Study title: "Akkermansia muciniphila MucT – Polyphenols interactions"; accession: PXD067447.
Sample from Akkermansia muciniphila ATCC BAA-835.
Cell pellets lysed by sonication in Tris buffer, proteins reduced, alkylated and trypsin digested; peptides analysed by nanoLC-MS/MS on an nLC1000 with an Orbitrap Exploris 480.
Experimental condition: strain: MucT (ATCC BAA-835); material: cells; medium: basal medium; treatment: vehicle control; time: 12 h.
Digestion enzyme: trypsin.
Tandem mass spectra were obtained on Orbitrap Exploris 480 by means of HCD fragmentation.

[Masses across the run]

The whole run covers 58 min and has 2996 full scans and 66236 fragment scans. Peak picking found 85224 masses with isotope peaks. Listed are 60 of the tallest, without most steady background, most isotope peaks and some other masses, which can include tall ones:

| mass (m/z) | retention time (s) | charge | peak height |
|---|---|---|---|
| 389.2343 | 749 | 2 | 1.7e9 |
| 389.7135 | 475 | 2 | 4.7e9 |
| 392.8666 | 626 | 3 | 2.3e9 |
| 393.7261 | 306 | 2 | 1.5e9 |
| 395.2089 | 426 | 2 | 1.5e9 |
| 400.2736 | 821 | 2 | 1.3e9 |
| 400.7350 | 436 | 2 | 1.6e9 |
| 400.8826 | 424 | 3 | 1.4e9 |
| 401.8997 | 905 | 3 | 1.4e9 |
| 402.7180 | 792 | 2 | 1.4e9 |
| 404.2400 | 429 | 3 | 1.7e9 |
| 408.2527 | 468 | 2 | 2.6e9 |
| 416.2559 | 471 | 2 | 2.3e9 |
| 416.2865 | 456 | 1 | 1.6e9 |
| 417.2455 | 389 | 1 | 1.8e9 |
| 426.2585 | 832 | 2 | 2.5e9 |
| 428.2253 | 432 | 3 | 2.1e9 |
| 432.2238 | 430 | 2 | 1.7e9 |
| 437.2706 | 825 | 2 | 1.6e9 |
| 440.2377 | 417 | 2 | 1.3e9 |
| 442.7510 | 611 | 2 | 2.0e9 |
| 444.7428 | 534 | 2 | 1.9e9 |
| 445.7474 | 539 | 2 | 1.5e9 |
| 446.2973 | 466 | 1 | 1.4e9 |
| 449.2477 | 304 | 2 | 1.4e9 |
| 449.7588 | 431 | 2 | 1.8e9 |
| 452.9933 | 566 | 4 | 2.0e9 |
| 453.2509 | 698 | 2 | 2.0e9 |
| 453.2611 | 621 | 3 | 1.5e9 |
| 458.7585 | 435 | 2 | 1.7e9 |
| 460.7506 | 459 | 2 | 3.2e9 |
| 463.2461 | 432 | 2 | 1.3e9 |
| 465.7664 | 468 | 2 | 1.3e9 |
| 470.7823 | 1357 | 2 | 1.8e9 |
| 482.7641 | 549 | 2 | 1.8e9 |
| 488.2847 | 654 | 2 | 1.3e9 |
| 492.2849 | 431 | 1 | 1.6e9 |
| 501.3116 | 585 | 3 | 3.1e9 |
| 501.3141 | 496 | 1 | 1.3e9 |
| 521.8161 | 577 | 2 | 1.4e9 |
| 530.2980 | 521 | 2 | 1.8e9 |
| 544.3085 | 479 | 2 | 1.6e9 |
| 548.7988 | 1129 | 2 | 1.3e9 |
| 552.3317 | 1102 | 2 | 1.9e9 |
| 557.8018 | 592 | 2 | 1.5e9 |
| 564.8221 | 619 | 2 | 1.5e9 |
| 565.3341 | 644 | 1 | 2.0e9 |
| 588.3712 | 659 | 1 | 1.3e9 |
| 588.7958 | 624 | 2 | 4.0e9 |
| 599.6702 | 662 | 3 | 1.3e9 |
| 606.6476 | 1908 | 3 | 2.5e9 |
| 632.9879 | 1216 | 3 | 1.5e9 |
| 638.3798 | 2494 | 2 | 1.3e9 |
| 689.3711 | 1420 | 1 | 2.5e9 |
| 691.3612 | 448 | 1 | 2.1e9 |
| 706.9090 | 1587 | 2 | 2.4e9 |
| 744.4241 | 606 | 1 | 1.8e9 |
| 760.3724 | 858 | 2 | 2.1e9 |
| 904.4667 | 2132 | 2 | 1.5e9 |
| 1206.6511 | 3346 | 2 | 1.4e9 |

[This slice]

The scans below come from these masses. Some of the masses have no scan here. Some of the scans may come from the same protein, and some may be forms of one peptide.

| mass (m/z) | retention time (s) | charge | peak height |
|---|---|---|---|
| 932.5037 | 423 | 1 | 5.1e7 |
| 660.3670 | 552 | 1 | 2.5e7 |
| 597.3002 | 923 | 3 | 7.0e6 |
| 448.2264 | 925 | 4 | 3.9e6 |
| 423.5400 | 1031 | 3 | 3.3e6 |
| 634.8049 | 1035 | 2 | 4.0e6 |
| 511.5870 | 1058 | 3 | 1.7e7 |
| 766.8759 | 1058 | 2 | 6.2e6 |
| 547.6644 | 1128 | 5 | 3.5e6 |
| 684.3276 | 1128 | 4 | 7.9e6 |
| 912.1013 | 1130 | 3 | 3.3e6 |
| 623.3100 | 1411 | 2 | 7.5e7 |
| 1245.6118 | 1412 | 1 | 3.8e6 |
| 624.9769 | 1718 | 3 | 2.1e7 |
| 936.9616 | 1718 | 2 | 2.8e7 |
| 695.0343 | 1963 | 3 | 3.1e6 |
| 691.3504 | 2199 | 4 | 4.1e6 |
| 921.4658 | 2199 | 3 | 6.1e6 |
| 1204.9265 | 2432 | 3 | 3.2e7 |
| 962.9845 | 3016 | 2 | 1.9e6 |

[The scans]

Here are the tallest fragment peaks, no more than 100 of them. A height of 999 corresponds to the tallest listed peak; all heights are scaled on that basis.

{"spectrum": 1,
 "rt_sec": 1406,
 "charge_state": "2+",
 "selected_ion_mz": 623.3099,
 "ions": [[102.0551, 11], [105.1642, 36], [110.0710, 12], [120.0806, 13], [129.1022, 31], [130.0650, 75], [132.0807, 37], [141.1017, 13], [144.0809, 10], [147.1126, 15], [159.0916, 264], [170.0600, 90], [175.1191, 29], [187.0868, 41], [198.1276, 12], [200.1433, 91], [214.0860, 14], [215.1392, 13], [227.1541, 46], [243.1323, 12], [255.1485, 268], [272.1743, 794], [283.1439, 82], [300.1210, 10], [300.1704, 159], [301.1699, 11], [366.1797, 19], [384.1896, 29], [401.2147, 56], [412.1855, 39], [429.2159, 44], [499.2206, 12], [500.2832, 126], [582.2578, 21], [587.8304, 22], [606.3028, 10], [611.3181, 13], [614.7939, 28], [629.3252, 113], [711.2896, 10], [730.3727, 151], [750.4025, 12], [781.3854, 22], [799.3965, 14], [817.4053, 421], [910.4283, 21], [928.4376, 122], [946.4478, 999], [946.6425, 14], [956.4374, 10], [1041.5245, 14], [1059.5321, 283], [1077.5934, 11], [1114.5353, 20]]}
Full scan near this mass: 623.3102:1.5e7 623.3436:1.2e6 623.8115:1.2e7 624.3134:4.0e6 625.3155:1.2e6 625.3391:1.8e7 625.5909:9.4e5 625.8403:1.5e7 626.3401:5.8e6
Fragment annotation:
m/z 102.0551: imm E
m/z 159.0916: imm W
m/z 175.1191: y1
m/z 215.1392: internal-LE-CO
m/z 243.1323: internal-LE
m/z 255.1485: y2-NH3
m/z 272.1743: y2
m/z 300.1704: b2
m/z 384.1896: y3-NH3
m/z 401.2147: y3
m/z 429.2159: b3
m/z 500.2832: y4
m/z 611.3181: y5-H2O
m/z 614.7939: p-NH3++
m/z 629.3252: y5
m/z 730.3727: y6
m/z 799.3965: y7-H2O
m/z 817.4053: y7
m/z 928.4376: y8-H2O
m/z 946.4478: y8
m/z 956.4374: b8-H2O
m/z 1041.5245: y9-H2O
m/z 1059.5321: y9
Best hit: WLESTEVEPR [0.99]
Protein: Non-specific serine/threonine protein kinase (Amuc_1769, B2UMN1)

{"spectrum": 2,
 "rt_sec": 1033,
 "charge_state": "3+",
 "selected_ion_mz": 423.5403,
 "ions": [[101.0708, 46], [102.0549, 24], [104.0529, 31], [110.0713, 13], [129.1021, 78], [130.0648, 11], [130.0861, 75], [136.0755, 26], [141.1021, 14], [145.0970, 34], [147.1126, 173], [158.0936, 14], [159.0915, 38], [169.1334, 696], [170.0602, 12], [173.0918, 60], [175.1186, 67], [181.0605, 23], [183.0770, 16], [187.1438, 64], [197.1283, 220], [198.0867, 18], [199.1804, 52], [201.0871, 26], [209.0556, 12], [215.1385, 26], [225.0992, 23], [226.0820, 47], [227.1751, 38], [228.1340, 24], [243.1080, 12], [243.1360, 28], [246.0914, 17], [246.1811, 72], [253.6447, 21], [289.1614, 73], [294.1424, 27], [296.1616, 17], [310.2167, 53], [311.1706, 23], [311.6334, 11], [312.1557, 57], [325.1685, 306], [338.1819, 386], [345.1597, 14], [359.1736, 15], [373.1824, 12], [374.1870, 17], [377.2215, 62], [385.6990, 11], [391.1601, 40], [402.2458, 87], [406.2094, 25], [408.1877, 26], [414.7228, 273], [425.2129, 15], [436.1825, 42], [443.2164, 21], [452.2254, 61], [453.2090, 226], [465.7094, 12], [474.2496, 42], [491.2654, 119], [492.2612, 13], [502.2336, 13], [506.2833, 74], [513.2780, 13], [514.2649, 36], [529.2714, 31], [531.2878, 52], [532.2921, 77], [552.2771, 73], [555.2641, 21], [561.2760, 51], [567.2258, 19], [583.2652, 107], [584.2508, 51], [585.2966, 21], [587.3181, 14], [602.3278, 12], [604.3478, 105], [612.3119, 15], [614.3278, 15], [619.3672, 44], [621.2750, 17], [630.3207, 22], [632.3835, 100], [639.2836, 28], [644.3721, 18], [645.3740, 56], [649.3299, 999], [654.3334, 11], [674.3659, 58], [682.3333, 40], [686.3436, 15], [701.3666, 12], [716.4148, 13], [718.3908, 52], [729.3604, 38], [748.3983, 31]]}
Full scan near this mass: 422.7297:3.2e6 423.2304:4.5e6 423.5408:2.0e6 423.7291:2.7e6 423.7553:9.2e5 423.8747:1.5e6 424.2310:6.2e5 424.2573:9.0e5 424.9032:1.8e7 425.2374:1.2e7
Fragment annotation:
m/z 102.0549: imm E
m/z 136.0755: imm Y
m/z 158.0936: y1-NH3
m/z 159.0915: imm W
m/z 175.1186: y1
m/z 311.6334: y4-NH3++
m/z 373.1824: b3
m/z 436.1825: y3-NH3
m/z 453.2090: y3
m/z 529.2714: b5
m/z 602.3278: a6
m/z 612.3119: b6-H2O
m/z 621.2750: y4-H2O
m/z 630.3207: b6
m/z 639.2836: y4
Best hit: SREVGTWYDR [0.85]
Protein: Non-specific serine/threonine protein kinase (Amuc_1769, B2UMN1)

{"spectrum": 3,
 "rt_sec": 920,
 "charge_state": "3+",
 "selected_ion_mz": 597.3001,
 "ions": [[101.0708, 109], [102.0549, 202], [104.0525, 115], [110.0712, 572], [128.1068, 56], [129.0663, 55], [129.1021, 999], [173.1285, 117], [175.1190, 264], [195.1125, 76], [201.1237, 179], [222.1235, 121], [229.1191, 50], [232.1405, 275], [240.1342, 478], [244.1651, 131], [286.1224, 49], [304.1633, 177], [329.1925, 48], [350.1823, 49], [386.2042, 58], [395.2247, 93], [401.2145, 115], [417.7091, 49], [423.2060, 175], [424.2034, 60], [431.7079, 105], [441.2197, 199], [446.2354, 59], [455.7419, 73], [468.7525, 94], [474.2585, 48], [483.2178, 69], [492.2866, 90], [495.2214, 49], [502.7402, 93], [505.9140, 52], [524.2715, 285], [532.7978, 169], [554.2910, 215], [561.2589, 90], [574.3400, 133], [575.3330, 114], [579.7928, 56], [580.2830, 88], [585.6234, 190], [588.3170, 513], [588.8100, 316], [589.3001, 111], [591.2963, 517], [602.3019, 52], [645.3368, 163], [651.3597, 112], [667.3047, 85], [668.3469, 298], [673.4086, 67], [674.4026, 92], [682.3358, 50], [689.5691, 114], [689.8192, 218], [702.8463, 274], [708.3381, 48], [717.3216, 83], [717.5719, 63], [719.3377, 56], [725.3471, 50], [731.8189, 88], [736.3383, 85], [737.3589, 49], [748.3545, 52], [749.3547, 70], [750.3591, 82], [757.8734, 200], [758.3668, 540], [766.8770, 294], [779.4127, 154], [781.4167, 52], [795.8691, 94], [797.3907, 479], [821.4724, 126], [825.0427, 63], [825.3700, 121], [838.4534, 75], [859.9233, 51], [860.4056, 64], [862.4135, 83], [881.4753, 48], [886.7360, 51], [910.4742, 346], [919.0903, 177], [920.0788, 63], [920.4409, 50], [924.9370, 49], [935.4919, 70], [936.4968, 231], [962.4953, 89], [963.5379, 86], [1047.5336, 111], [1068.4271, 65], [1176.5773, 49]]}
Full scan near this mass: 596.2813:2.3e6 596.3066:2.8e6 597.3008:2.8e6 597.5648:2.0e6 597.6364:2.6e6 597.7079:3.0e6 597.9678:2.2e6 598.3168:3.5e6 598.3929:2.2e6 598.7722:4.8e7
Fragment annotation:
m/z 101.0708: imm Q
m/z 102.0549: a1
m/z 110.0712: imm H
m/z 175.1190: y1
m/z 201.1237: internal-DL-CO
m/z 229.1191: internal-DL
m/z 240.1342: b2-H2O
m/z 304.1633: y2
m/z 386.2042: b3
m/z 423.2060: y3-H2O
m/z 431.7079: b7-H2O++
m/z 441.2197: y3
m/z 455.7419: y7++
m/z 483.2178: b4-H2O
m/z 495.2214: internal-DLEH
m/z 524.2715: y8++
m/z 579.7928: y9-H2O++
m/z 580.2830: y9-NH3++
m/z 591.2963: p-H2O+++
m/z 645.3368: y10++
m/z 668.3469: y5
m/z 702.8463: y11++
m/z 725.3471: b6-H2O
m/z 757.8734: y12-H2O++
m/z 758.3668: y12-NH3++
m/z 766.8770: y12++
m/z 797.3907: y6
m/z 862.4135: b7-H2O
m/z 910.4742: y7
m/z 1047.5336: y8
m/z 1176.5773: y9
Best hit: EKQDLEHLENLHER [0.99]
Protein: Non-specific serine/threonine protein kinase (Amuc_1769, B2UMN1)

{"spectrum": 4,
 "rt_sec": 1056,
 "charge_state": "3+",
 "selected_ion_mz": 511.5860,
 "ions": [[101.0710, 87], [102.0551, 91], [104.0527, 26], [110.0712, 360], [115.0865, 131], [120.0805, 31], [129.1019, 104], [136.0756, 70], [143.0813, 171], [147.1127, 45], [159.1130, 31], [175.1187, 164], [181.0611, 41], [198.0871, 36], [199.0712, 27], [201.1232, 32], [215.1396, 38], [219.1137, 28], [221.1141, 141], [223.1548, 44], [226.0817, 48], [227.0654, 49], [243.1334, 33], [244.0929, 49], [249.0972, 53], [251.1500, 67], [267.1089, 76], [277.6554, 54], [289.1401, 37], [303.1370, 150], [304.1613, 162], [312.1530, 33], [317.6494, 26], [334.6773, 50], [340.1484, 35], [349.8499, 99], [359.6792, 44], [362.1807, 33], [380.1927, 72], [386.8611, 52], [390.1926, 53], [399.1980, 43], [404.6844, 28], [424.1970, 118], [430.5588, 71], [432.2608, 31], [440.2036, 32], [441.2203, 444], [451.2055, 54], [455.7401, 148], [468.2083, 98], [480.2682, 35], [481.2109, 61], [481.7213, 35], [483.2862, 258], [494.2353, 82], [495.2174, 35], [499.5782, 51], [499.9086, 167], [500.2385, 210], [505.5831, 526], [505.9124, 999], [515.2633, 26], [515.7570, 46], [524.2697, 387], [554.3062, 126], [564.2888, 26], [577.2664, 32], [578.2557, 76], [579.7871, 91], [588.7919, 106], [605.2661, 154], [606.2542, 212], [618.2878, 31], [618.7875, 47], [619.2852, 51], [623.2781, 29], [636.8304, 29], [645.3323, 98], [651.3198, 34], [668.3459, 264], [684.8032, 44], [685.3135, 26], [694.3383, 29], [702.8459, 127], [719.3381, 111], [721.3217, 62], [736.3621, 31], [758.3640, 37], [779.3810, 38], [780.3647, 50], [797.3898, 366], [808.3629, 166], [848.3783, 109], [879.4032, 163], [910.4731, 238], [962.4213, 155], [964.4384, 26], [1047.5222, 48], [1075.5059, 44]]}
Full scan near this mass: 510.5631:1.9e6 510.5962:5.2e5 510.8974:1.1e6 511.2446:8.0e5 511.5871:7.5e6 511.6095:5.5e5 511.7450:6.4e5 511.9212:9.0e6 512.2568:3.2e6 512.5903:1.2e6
Relative to scan 3, this peptide measures about 257.14 Da lighter. The peaks in common include that scan's y3, y5, y6, y7, y7++, y8++, y10++ and y11++.
Fragment annotation:
m/z 101.0710: a1
m/z 102.0551: imm E
m/z 110.0712: imm H
m/z 175.1187: y1
m/z 215.1396: internal-LE-CO
m/z 221.1141: y3++
m/z 223.1548: internal-HL-CO
m/z 226.0817: b2-H2O
m/z 227.0654: b2-NH3
m/z 243.1334: internal-LE
m/z 244.0929: b2
m/z 249.0972: internal-EH-H2O
m/z 251.1500: internal-HL
m/z 267.1089: internal-EH
m/z 277.6554: y4++
m/z 303.1370: b5-H2O++
m/z 304.1613: y2
m/z 334.6773: y5++
m/z 340.1484: b3-NH3
m/z 359.6792: b6-H2O++
m/z 362.1807: internal-LEH-H2O
m/z 380.1927: internal-LEH
m/z 390.1926: y6-H2O++
m/z 399.1980: y6++
m/z 424.1970: y3-NH3
m/z 430.5588: y10+++
m/z 441.2203: y3
m/z 455.7401: y7++
m/z 468.2083: b4-H2O
m/z 494.2353: internal-HLEN
m/z 495.2174: internal-DLEH
m/z 505.5831: p-H2O+++
m/z 505.9124: p-NH3+++
m/z 515.2633: y8-H2O++
m/z 515.7570: y8-NH3++
m/z 524.2697: y8++
m/z 554.3062: y4
m/z 579.7871: y9-H2O++
m/z 588.7919: y9++
m/z 605.2661: b5-H2O
m/z 606.2542: b5-NH3
m/z 623.2781: b5
m/z 645.3323: y10++
m/z 651.3198: y5-NH3
m/z 668.3459: y5
m/z 694.3383: y11-NH3++
m/z 702.8459: y11++
m/z 719.3381: b6-NH3
m/z 736.3621: b6
m/z 779.3810: y6-H2O
m/z 780.3647: y6-NH3
m/z 797.3898: y6
m/z 848.3783: b7-NH3
m/z 910.4731: y7
m/z 962.4213: b8-NH3
m/z 1075.5059: b9-NH3
Best hit: QDLEHLENLHER [0.99]
Protein: Non-specific serine/threonine protein kinase (Amuc_1769, B2UMN1)

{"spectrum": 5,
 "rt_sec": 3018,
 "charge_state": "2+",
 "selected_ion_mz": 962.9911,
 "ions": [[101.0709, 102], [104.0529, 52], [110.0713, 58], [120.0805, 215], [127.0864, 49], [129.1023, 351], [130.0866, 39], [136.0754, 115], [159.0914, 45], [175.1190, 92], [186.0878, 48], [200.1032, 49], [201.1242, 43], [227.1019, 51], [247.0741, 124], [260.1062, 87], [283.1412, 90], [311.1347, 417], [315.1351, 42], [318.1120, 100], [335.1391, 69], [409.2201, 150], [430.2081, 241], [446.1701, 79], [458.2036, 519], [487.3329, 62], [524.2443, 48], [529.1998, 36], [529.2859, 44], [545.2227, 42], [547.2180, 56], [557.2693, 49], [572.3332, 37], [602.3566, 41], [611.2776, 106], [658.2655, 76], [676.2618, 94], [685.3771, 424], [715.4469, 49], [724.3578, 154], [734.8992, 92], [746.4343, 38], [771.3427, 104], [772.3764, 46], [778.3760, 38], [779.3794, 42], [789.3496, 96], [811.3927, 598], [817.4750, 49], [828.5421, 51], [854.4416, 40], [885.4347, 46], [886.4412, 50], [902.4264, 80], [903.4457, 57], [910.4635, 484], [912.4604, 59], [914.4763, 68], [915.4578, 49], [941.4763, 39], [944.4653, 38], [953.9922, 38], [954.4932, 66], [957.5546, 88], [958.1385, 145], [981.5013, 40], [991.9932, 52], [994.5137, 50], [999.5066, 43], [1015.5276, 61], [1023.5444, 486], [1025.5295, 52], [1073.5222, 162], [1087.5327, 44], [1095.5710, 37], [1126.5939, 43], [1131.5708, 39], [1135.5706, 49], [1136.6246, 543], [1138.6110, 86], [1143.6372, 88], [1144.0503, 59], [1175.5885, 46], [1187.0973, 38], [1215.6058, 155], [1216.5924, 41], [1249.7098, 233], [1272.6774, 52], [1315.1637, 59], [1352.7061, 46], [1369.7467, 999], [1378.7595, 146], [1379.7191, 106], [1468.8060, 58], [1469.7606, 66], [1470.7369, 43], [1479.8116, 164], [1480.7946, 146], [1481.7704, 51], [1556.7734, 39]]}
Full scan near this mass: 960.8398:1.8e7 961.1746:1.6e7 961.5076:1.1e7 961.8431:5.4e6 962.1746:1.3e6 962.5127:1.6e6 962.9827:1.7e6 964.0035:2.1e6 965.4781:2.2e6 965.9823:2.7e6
Fragment annotation:
m/z 101.0709: imm Q
m/z 104.0529: imm M
m/z 136.0754: imm Y
m/z 175.1190: y1
m/z 247.0741: b2
m/z 318.1120: b3
m/z 409.2201: y3
m/z 446.1701: b4
m/z 524.2443: y4
m/z 529.1998: b5-H2O
m/z 547.2180: b5
m/z 611.2776: y5
m/z 676.2618: b6
m/z 724.3578: y6
m/z 771.3427: b7-H2O
m/z 789.3496: b7
m/z 811.3927: y7
m/z 902.4264: b8
m/z 910.4635: y8
m/z 953.9922: p-H2O++
m/z 954.4932: p-H2O++ isotope
m/z 1023.5444: y9
m/z 1136.6246: y10
m/z 1249.7098: y11
m/z 1378.7595: y12
m/z 1479.8116: y13
Best hit: MDAQTEILLVSLSDYAR [0.99]
Protein: Non-specific serine/threonine protein kinase (Amuc_1769, B2UMN1)

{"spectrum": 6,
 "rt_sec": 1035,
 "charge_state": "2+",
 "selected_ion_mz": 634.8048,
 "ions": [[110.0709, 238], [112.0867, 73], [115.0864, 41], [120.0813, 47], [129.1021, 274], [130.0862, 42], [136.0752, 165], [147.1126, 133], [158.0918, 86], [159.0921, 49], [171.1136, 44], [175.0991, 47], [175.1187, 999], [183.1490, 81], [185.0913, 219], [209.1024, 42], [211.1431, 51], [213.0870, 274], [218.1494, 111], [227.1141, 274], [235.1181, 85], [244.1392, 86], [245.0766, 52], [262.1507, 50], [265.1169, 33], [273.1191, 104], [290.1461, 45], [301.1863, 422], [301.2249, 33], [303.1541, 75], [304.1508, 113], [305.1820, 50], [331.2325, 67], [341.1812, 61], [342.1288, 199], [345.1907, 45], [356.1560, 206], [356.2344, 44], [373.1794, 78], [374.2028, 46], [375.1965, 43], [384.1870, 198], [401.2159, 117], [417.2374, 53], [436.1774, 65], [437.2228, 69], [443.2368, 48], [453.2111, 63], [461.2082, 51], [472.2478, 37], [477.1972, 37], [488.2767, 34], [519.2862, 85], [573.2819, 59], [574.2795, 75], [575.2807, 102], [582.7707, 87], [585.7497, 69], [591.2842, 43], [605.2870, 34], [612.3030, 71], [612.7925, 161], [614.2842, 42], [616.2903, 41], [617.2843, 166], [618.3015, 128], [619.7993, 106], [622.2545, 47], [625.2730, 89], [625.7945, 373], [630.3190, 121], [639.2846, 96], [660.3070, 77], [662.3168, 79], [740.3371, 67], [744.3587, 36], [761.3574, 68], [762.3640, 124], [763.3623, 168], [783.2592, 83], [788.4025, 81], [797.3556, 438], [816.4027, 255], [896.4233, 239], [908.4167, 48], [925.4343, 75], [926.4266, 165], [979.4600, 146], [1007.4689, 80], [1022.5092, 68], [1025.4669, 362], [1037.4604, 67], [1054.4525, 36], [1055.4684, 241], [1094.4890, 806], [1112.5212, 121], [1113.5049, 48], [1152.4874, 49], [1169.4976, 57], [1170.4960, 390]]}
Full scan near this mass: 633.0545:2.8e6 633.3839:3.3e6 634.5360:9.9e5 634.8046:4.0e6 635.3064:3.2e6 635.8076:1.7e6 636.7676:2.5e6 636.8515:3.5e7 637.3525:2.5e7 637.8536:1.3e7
Same neutral mass as scan 2, in a different charge state and at about the same time. Recurring here: scan 2's b3, b6, y1, y3 and y4.
Fragment annotation:
m/z 112.0867: imm R-NH3
m/z 136.0752: imm Y
m/z 158.0918: y1-NH3
m/z 159.0921: imm W
m/z 175.1187: y1
m/z 227.1141: b2-NH3
m/z 244.1392: b2
m/z 273.1191: y2-NH3
m/z 290.1461: y2
m/z 345.1907: a3
m/z 356.1560: b3-NH3
m/z 373.1794: b3
m/z 436.1774: y3-NH3
m/z 453.2111: y3
m/z 472.2478: b4
m/z 582.7707: y9-NH3++
m/z 591.2842: y9++
m/z 612.3030: b6-H2O
m/z 622.2545: y4-NH3
m/z 625.7945: p-H2O++
m/z 630.3190: b6
m/z 639.2846: y4
m/z 740.3371: y5
m/z 788.4025: a7
m/z 797.3556: y6
m/z 816.4027: b7
m/z 896.4233: y7
m/z 979.4600: b8
m/z 1007.4689: y8-H2O
m/z 1025.4669: y8
m/z 1094.4890: b9
Best hit: SREVGTWYDR [0.99]
Protein: Non-specific serine/threonine protein kinase (Amuc_1769, B2UMN1)

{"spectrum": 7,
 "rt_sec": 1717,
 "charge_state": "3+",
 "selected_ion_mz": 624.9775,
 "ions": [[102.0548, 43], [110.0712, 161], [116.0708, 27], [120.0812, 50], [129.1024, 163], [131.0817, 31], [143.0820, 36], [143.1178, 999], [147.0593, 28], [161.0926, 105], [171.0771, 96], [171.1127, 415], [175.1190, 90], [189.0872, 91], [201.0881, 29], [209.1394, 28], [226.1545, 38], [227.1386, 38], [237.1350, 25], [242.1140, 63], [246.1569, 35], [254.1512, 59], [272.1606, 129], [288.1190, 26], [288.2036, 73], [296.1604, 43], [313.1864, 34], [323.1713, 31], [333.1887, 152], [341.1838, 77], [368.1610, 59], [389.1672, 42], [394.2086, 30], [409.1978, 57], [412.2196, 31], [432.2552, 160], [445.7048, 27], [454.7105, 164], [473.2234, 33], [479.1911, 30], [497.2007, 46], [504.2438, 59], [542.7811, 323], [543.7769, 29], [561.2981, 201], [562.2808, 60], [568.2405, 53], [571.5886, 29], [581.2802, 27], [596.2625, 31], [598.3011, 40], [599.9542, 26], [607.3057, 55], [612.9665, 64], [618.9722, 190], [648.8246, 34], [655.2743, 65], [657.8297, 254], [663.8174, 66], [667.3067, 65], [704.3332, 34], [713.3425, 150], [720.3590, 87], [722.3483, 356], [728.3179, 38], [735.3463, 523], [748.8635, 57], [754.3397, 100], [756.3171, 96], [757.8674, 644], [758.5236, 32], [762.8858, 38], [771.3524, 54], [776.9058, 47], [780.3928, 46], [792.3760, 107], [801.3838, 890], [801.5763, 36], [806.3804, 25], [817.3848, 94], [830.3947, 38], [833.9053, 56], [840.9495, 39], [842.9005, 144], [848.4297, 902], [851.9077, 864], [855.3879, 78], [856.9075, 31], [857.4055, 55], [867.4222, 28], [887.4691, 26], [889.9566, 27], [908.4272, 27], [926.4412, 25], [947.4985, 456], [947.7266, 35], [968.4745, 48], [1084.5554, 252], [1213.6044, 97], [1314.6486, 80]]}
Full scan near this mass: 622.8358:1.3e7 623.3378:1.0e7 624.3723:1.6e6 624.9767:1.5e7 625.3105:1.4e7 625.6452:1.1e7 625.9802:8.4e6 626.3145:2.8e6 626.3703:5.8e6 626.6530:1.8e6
Fragment annotation:
m/z 102.0548: imm E
m/z 110.0712: imm H
m/z 143.1178: a2
m/z 161.0926: internal-TS-CO
m/z 171.0771: internal-TS-H2O
m/z 171.1127: b2
m/z 175.1190: y1
m/z 189.0872: internal-TS
m/z 201.0881: internal-AE
m/z 209.1394: internal-HV-CO
m/z 237.1350: internal-HV
m/z 246.1569: y2
m/z 254.1512: b3-H2O
m/z 272.1606: b3
m/z 288.1190: internal-SAE
m/z 333.1887: y3
m/z 341.1838: b4-H2O
m/z 389.1672: internal-TSAE
m/z 412.2196: b5-H2O
m/z 432.2552: y4
m/z 454.7105: b9-H2O++
m/z 497.2007: internal-ETEH
m/z 504.2438: b10-H2O++
m/z 542.7811: y9++
m/z 561.2981: y5
m/z 598.3011: y10-H2O++
m/z 607.3057: y10++
m/z 618.9722: p-H2O+++
m/z 648.8246: y11-H2O++
m/z 657.8297: y11++
m/z 713.3425: y12-H2O++
m/z 722.3483: y12++
m/z 735.3463: y6
m/z 748.8635: y13-H2O++
m/z 757.8674: y13++
m/z 771.3524: b8-H2O
m/z 792.3760: y14-H2O++
m/z 801.3838: y14++
m/z 842.9005: y15-H2O++
m/z 848.4297: y7
m/z 851.9077: y15++
m/z 947.4985: y8
m/z 1084.5554: y9
m/z 1213.6044: y10
m/z 1314.6486: y11
Best hit: GLTSAETEHVLC[+71.0371]EVSAR [0.90]
Protein: Non-specific serine/threonine protein kinase (Amuc_1769, B2UMN1)

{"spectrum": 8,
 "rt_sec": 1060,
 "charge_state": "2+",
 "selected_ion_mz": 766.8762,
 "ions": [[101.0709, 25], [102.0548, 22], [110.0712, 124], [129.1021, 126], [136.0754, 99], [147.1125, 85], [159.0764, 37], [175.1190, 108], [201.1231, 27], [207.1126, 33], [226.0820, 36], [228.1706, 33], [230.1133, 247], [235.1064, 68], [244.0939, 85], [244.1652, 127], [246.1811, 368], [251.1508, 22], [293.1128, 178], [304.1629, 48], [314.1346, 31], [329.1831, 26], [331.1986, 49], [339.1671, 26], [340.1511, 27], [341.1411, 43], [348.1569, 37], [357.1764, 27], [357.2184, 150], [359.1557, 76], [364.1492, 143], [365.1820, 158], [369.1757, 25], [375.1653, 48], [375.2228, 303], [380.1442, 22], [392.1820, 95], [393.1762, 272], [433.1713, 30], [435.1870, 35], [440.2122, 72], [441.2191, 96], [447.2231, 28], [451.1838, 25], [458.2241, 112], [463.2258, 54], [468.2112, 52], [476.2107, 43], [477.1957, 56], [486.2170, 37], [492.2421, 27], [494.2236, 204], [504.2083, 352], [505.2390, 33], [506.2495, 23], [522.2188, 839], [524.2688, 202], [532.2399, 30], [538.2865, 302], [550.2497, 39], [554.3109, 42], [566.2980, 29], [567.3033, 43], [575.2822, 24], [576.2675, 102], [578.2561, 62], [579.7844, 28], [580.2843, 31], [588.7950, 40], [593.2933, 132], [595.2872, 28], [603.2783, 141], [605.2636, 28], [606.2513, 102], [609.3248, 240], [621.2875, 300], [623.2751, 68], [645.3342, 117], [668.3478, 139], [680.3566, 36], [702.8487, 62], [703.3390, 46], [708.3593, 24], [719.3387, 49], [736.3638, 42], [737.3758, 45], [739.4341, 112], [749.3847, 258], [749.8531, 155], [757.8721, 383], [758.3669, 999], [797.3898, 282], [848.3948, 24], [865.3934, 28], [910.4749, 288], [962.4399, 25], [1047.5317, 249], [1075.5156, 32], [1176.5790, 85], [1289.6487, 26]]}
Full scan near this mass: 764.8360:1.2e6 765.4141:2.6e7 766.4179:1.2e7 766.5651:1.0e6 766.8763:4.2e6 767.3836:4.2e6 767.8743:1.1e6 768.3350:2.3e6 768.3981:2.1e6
The same neutral mass as scan 4, at another charge and at about the same time. Shared peaks include that scan's y4, y5, y6, y7, y8++, y9++, y10++ and y11++.
Fragment annotation:
m/z 101.0709: a1
m/z 102.0548: imm E
m/z 110.0712: imm H
m/z 175.1190: y1
m/z 226.0820: b2-H2O
m/z 244.0939: b2
m/z 304.1629: y2
m/z 329.1831: a3
m/z 339.1671: b3-H2O
m/z 340.1511: b3-NH3
m/z 357.1764: b3
m/z 441.2191: y3
m/z 447.2231: y7-NH3++
m/z 458.2241: a4
m/z 468.2112: b4-H2O
m/z 486.2170: b4
m/z 524.2688: y8++
m/z 554.3109: y4
m/z 579.7844: y9-H2O++
m/z 580.2843: y9-NH3++
m/z 588.7950: y9++
m/z 595.2872: a5
m/z 605.2636: b5-H2O
m/z 606.2513: b5-NH3
m/z 623.2751: b5
m/z 645.3342: y10++
m/z 668.3478: y5
m/z 702.8487: y11++
m/z 719.3387: b6-NH3
m/z 736.3638: b6
m/z 757.8721: p-H2O++
m/z 758.3669: p-NH3++
m/z 797.3898: y6
m/z 865.3934: b7
m/z 910.4749: y7
m/z 1047.5317: y8
m/z 1075.5156: b9-NH3
m/z 1176.5790: y9
m/z 1289.6487: y10
Best hit: QDLEHLENLHER [0.99]
Protein: Non-specific serine/threonine protein kinase (Amuc_1769, B2UMN1)

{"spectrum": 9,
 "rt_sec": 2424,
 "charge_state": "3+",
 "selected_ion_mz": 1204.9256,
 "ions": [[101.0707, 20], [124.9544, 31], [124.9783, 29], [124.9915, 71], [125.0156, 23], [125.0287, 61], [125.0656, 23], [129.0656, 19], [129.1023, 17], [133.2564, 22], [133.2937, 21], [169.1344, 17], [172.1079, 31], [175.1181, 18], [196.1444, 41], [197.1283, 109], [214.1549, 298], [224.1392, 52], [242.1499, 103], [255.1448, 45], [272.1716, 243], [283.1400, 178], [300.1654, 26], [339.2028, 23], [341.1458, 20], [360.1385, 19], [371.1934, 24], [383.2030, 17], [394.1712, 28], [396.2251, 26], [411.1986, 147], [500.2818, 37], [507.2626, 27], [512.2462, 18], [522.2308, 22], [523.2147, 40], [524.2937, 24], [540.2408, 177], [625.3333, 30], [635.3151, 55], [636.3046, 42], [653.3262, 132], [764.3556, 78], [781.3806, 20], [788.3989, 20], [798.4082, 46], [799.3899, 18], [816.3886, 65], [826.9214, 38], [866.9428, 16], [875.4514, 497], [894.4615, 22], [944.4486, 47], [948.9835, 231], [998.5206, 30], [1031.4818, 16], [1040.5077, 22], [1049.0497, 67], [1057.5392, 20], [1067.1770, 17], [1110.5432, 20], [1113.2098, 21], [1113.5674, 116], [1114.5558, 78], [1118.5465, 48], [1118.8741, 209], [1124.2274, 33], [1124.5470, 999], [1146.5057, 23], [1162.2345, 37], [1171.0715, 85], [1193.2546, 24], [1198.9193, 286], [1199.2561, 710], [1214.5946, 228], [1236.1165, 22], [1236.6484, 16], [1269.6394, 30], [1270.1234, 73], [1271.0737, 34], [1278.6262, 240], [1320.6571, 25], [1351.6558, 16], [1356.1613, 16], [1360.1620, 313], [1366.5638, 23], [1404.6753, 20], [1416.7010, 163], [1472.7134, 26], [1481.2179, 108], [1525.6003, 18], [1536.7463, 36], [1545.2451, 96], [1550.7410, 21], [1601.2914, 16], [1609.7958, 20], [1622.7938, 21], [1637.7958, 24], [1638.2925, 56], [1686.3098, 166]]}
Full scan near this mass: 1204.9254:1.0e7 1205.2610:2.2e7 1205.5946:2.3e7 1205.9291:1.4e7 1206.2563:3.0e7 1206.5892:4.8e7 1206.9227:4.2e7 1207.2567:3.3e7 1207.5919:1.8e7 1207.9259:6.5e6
Relative to scan 1, this peptide measures about 2367.15 Da heavier. The peaks in common include scan 1's y1, y2 and y4.
Fragment annotation:
m/z 101.0707: a1
m/z 175.1181: y1
m/z 214.1549: a2
m/z 224.1392: b2-H2O
m/z 242.1499: b2
m/z 255.1448: y2-NH3
m/z 272.1716: y2
m/z 283.1400: internal-PGQ
m/z 339.2028: b3
m/z 371.1934: internal-QEL
m/z 383.2030: y3-H2O
m/z 396.2251: b4
m/z 411.1986: internal-PGQQ
m/z 500.2818: y4
m/z 507.2626: b5-NH3
m/z 540.2408: internal-PGQQE
m/z 635.3151: b6-NH3
m/z 653.3262: internal-PGQQEL
m/z 764.3556: b7-NH3
m/z 781.3806: b7
m/z 798.4082: y13++
m/z 799.3899: y7-H2O
m/z 826.9214: y14++
m/z 866.9428: y15-NH3++
m/z 875.4514: y15++
m/z 894.4615: b8
m/z 948.9835: y16++
m/z 998.5206: y17++
m/z 1040.5077: b9-NH3
m/z 1049.0497: y18++
m/z 1057.5392: b9
m/z 1113.5674: y19++
m/z 1124.5470: y29+++
m/z 1162.2345: y30+++
m/z 1171.0715: y20++
m/z 1198.9193: p-H2O+++
m/z 1199.2561: p-NH3+++
m/z 1214.5946: y21++
m/z 1270.1234: y22-NH3++
m/z 1278.6262: y22++
m/z 1351.6558: y23-NH3++
m/z 1360.1620: y23++
m/z 1416.7010: y24++
m/z 1472.7134: y25-NH3++
m/z 1481.2179: y25++
m/z 1536.7463: y26-NH3++
m/z 1545.2451: y26++
m/z 1637.7958: y28++
m/z 1638.2925: y28++ isotope
m/z 1686.3098: y29++
Best hit: QLPGQQELYQSDETVFPGPPRWLESTEVEPR [0.99]
Protein: Non-specific serine/threonine protein kinase (Amuc_1769, B2UMN1)

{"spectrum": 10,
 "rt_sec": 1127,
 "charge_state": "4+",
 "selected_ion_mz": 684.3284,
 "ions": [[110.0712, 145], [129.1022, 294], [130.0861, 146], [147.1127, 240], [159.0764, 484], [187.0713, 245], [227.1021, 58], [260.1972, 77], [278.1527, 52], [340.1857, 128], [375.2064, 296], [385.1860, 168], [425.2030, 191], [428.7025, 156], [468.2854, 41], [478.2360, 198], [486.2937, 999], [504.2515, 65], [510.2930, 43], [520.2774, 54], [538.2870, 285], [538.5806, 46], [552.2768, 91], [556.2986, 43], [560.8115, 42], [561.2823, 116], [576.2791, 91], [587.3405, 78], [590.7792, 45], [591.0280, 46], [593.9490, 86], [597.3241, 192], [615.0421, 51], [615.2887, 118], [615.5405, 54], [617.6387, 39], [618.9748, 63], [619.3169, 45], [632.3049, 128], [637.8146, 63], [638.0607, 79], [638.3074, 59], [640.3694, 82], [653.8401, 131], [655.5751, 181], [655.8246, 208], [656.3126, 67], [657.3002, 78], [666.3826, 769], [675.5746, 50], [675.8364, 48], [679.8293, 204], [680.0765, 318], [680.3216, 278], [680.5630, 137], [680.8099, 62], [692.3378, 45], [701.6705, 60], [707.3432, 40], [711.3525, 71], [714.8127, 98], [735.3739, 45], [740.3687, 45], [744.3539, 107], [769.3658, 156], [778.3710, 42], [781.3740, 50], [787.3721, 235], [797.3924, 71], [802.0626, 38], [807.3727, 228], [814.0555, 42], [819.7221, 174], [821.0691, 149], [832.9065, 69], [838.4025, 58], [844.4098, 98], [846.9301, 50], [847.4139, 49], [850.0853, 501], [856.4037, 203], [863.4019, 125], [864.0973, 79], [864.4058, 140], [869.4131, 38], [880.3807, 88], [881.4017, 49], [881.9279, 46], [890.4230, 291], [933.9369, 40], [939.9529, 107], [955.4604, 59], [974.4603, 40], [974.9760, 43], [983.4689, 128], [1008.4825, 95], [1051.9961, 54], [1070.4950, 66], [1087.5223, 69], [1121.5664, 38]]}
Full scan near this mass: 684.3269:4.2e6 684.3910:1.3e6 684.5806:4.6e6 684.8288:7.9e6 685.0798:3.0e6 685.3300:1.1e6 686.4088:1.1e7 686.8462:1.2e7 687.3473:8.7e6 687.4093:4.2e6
Fragment annotation:
m/z 110.0712: imm H
m/z 129.1022: y1-H2O
m/z 130.0861: y1-NH3
m/z 147.1127: y1
m/z 159.0764: a2
m/z 187.0713: b2
m/z 227.1021: internal-EP
m/z 278.1527: y2
m/z 375.2064: y3
m/z 385.1860: y6++
m/z 428.7025: y7++
m/z 478.2360: y8++
m/z 504.2515: y4
m/z 538.5806: y14+++
m/z 552.2768: b10-H2O++
m/z 561.2823: b10++
m/z 576.2791: y15+++
m/z 593.9490: b16+++
m/z 615.2887: y5-NH3
m/z 618.9748: y16+++
m/z 632.3049: y5
m/z 637.8146: y22++++
m/z 638.0607: y22++++ isotope
m/z 638.3074: y22++++ 2nd isotope
m/z 653.8401: b12++
m/z 655.5751: y23++++
m/z 655.8246: y23++++ isotope
m/z 657.3002: y11++
m/z 679.8293: p-H2O++++
m/z 680.0765: p-NH3++++
m/z 680.3216: p-NH3++++ isotope
m/z 701.6705: b19+++
m/z 711.3525: b13++
m/z 714.8127: y12++
m/z 744.3539: b20+++
m/z 769.3658: y6
m/z 787.3721: b21+++
m/z 802.0626: y20+++
m/z 807.3727: y14++
m/z 819.7221: b22+++
m/z 821.0691: y21+++
m/z 832.9065: b15++
m/z 850.0853: y22+++
m/z 856.4037: y7
m/z 863.4019: b23+++
m/z 880.3807: b8
m/z 881.4017: b16-H2O++
m/z 890.4230: b16++
m/z 939.9529: b17++
m/z 955.4604: y8
m/z 974.4603: b18-H2O++
m/z 983.4689: b18++
m/z 1008.4825: b9
m/z 1051.9961: b19++
m/z 1070.4950: y9
m/z 1121.5664: b10
Best hit: DASGYRTEKLGKDGWDVSHQEPMK [0.99]
Protein: Non-specific serine/threonine protein kinase (Amuc_1769, B2UMN1)

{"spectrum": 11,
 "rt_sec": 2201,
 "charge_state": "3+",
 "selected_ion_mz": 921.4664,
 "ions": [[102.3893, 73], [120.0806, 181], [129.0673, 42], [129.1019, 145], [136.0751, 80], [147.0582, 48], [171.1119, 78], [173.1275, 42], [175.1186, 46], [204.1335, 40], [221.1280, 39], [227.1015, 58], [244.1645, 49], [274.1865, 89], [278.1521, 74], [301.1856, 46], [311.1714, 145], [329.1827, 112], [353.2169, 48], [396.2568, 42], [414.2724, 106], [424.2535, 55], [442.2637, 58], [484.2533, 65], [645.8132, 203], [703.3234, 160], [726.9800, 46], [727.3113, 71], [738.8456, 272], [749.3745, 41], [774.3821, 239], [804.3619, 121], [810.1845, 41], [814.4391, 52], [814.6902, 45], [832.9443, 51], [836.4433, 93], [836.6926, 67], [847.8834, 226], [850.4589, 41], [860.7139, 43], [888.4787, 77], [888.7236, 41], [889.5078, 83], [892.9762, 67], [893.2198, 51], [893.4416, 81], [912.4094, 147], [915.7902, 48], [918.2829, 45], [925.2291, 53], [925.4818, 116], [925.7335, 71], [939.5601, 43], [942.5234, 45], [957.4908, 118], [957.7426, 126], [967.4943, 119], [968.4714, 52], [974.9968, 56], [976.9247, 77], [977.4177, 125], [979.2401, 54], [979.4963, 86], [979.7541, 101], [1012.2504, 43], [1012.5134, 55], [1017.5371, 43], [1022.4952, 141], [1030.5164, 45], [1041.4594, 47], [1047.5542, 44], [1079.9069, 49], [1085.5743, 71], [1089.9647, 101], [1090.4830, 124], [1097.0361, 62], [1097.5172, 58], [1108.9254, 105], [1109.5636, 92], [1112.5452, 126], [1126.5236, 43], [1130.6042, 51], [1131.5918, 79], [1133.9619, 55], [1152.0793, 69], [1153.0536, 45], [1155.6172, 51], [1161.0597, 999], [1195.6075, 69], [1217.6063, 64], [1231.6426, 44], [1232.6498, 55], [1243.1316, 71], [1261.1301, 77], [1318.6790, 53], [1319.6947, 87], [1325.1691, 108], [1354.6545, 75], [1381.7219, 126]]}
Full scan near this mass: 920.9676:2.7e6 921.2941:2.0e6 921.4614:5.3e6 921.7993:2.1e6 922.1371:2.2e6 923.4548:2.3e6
Fragment annotation:
m/z 120.0806: imm F
m/z 129.1019: y1-H2O
m/z 171.1119: b2
m/z 278.1521: y2
m/z 301.1856: a4
m/z 311.1714: b4-H2O
m/z 329.1827: b4
m/z 414.2724: a5
m/z 424.2535: b5-H2O
m/z 442.2637: b5
m/z 484.2533: y8++
m/z 832.9443: y14++
m/z 836.4433: b9-H2O
m/z 915.7902: p-NH3+++
m/z 967.4943: y8
m/z 1112.5452: y19++
m/z 1152.0793: y20-H2O++
m/z 1161.0597: y20++
m/z 1195.6075: y10
m/z 1217.6063: y21++
m/z 1243.1316: b23++
m/z 1261.1301: y22++
m/z 1325.1691: y24++
Best hit: IGASLPPSMEDRVVDIDLRGTFDMK [0.90]
Protein: Non-specific serine/threonine protein kinase (Amuc_1769, B2UMN1)

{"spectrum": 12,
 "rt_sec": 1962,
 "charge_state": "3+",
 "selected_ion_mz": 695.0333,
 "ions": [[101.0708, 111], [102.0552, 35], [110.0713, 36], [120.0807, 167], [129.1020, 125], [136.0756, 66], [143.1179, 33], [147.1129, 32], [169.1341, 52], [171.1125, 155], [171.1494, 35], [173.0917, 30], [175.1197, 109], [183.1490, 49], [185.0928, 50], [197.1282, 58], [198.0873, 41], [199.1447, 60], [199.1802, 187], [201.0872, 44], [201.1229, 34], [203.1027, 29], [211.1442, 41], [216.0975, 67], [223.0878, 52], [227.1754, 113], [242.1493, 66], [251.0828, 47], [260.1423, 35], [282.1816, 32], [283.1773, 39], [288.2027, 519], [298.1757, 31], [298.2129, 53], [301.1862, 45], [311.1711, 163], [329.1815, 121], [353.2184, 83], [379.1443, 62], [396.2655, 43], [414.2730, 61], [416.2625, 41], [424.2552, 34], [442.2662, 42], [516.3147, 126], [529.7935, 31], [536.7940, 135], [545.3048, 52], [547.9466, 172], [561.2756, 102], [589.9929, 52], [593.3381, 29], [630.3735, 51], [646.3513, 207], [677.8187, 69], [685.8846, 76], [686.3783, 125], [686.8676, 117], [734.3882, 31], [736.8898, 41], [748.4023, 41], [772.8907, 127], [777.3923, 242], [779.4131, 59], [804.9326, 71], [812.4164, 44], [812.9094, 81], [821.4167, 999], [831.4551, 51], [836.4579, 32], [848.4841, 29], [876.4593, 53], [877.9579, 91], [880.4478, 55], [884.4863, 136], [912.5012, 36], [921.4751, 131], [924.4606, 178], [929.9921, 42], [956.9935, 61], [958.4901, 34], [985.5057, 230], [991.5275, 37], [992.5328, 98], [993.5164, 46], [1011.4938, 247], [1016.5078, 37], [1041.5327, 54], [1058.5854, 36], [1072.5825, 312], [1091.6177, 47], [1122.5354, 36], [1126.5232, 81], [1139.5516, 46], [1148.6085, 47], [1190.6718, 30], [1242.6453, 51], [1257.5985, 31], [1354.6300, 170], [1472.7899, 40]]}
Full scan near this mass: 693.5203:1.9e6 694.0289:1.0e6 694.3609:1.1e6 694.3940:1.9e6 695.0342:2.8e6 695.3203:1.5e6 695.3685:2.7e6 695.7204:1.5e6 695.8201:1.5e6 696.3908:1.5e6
Against scan 11, the neutral mass is about 679.30 Da lighter. The peaks in common include scan 11's b2, b4 and b5. Shifted by that mass, divided by the ion's charge: that scan's y8 to 288.2027 (y2 here), y10 to 516.3147 (y4 here), y19++ to 772.8907 (y13++ here), y20++ to 821.4167 (y14++ here), y21++ to 877.9579 (y15++ here).
Fragment annotation:
m/z 102.0552: imm E
m/z 143.1179: a2
m/z 171.1125: b2
m/z 175.1197: y1
m/z 198.0873: internal-GAS-H2O
m/z 216.0975: internal-GAS
m/z 242.1493: b3
m/z 288.2027: y2
m/z 298.1757: internal-SLP
m/z 301.1862: a4
m/z 311.1711: b4-H2O
m/z 329.1815: b4
m/z 414.2730: a5
m/z 424.2552: b5-H2O
m/z 442.2662: b5
m/z 516.3147: y4
m/z 772.8907: y13++
m/z 812.4164: y14-H2O++
m/z 812.9094: y14-NH3++
m/z 821.4167: y14++
m/z 877.9579: y15++
m/z 921.4751: y16++
m/z 956.9935: y17++
m/z 985.5057: y18++
Best hit: IGASLPPSMEDRVVDIDLR [0.99]
Protein: Non-specific serine/threonine protein kinase (Amuc_1769, B2UMN1)
Likely also present: FCQSFMTELQR (2+), giving b2 251.0828, b3 379.1443, y3 416.2625, y4 545.3048, y5 646.3513, y6 777.3923, y7 924.4606, y8 1011.4938, y9 1139.5516

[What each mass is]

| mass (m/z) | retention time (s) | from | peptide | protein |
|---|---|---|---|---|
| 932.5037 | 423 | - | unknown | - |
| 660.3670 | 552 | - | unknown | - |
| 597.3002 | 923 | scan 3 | EKQDLEHLENLHER | Non-specific serine/threonine protein kinase (B2UMN1) |
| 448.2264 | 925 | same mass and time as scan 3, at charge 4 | EKQDLEHLENLHER | Non-specific serine/threonine protein kinase (B2UMN1) |
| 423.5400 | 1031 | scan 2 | SREVGTWYDR | Non-specific serine/threonine protein kinase (B2UMN1) |
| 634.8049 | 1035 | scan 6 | SREVGTWYDR | Non-specific serine/threonine protein kinase (B2UMN1) |
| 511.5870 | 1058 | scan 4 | QDLEHLENLHER | Non-specific serine/threonine protein kinase (B2UMN1) |
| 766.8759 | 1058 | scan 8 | QDLEHLENLHER | Non-specific serine/threonine protein kinase (B2UMN1) |
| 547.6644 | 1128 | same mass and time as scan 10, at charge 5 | DASGYRTEKLGKDGWDVSHQEPMK | Non-specific serine/threonine protein kinase (B2UMN1) |
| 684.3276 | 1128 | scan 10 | DASGYRTEKLGKDGWDVSHQEPMK | Non-specific serine/threonine protein kinase (B2UMN1) |
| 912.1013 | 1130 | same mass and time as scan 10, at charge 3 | DASGYRTEKLGKDGWDVSHQEPMK | Non-specific serine/threonine protein kinase (B2UMN1) |
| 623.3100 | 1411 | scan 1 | WLESTEVEPR | Non-specific serine/threonine protein kinase (B2UMN1) |
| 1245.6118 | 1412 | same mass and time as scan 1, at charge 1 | WLESTEVEPR | Non-specific serine/threonine protein kinase (B2UMN1) |
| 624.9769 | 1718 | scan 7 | GLTSAETEHVLC[+71.0371]EVSAR | Non-specific serine/threonine protein kinase (B2UMN1) |
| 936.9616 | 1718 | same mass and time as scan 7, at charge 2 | GLTSAETEHVLC[+71.0371]EVSAR | Non-specific serine/threonine protein kinase (B2UMN1) |
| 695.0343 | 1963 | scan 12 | IGASLPPSMEDRVVDIDLR | Non-specific serine/threonine protein kinase (B2UMN1) |
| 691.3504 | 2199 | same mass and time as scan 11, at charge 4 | IGASLPPSMEDRVVDIDLRGTFDMK | Non-specific serine/threonine protein kinase (B2UMN1) |
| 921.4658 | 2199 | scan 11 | IGASLPPSMEDRVVDIDLRGTFDMK | Non-specific serine/threonine protein kinase (B2UMN1) |
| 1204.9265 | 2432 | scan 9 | QLPGQQELYQSDETVFPGPPRWLESTEVEPR | Non-specific serine/threonine protein kinase (B2UMN1) |
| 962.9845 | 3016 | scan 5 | MDAQTEILLVSLSDYAR | Non-specific serine/threonine protein kinase (B2UMN1) |

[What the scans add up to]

- Scans 1, 2, 3, 4, 5, 6, 7, 8, 9, 10, 11 and 12: 10 peptides of Non-specific serine/threonine protein kinase (Amuc_1769, B2UMN1). These scans cover residues 216-225, 269-282, 287-303, 381-411, 431-455 and 459-499 of its 1171 residues.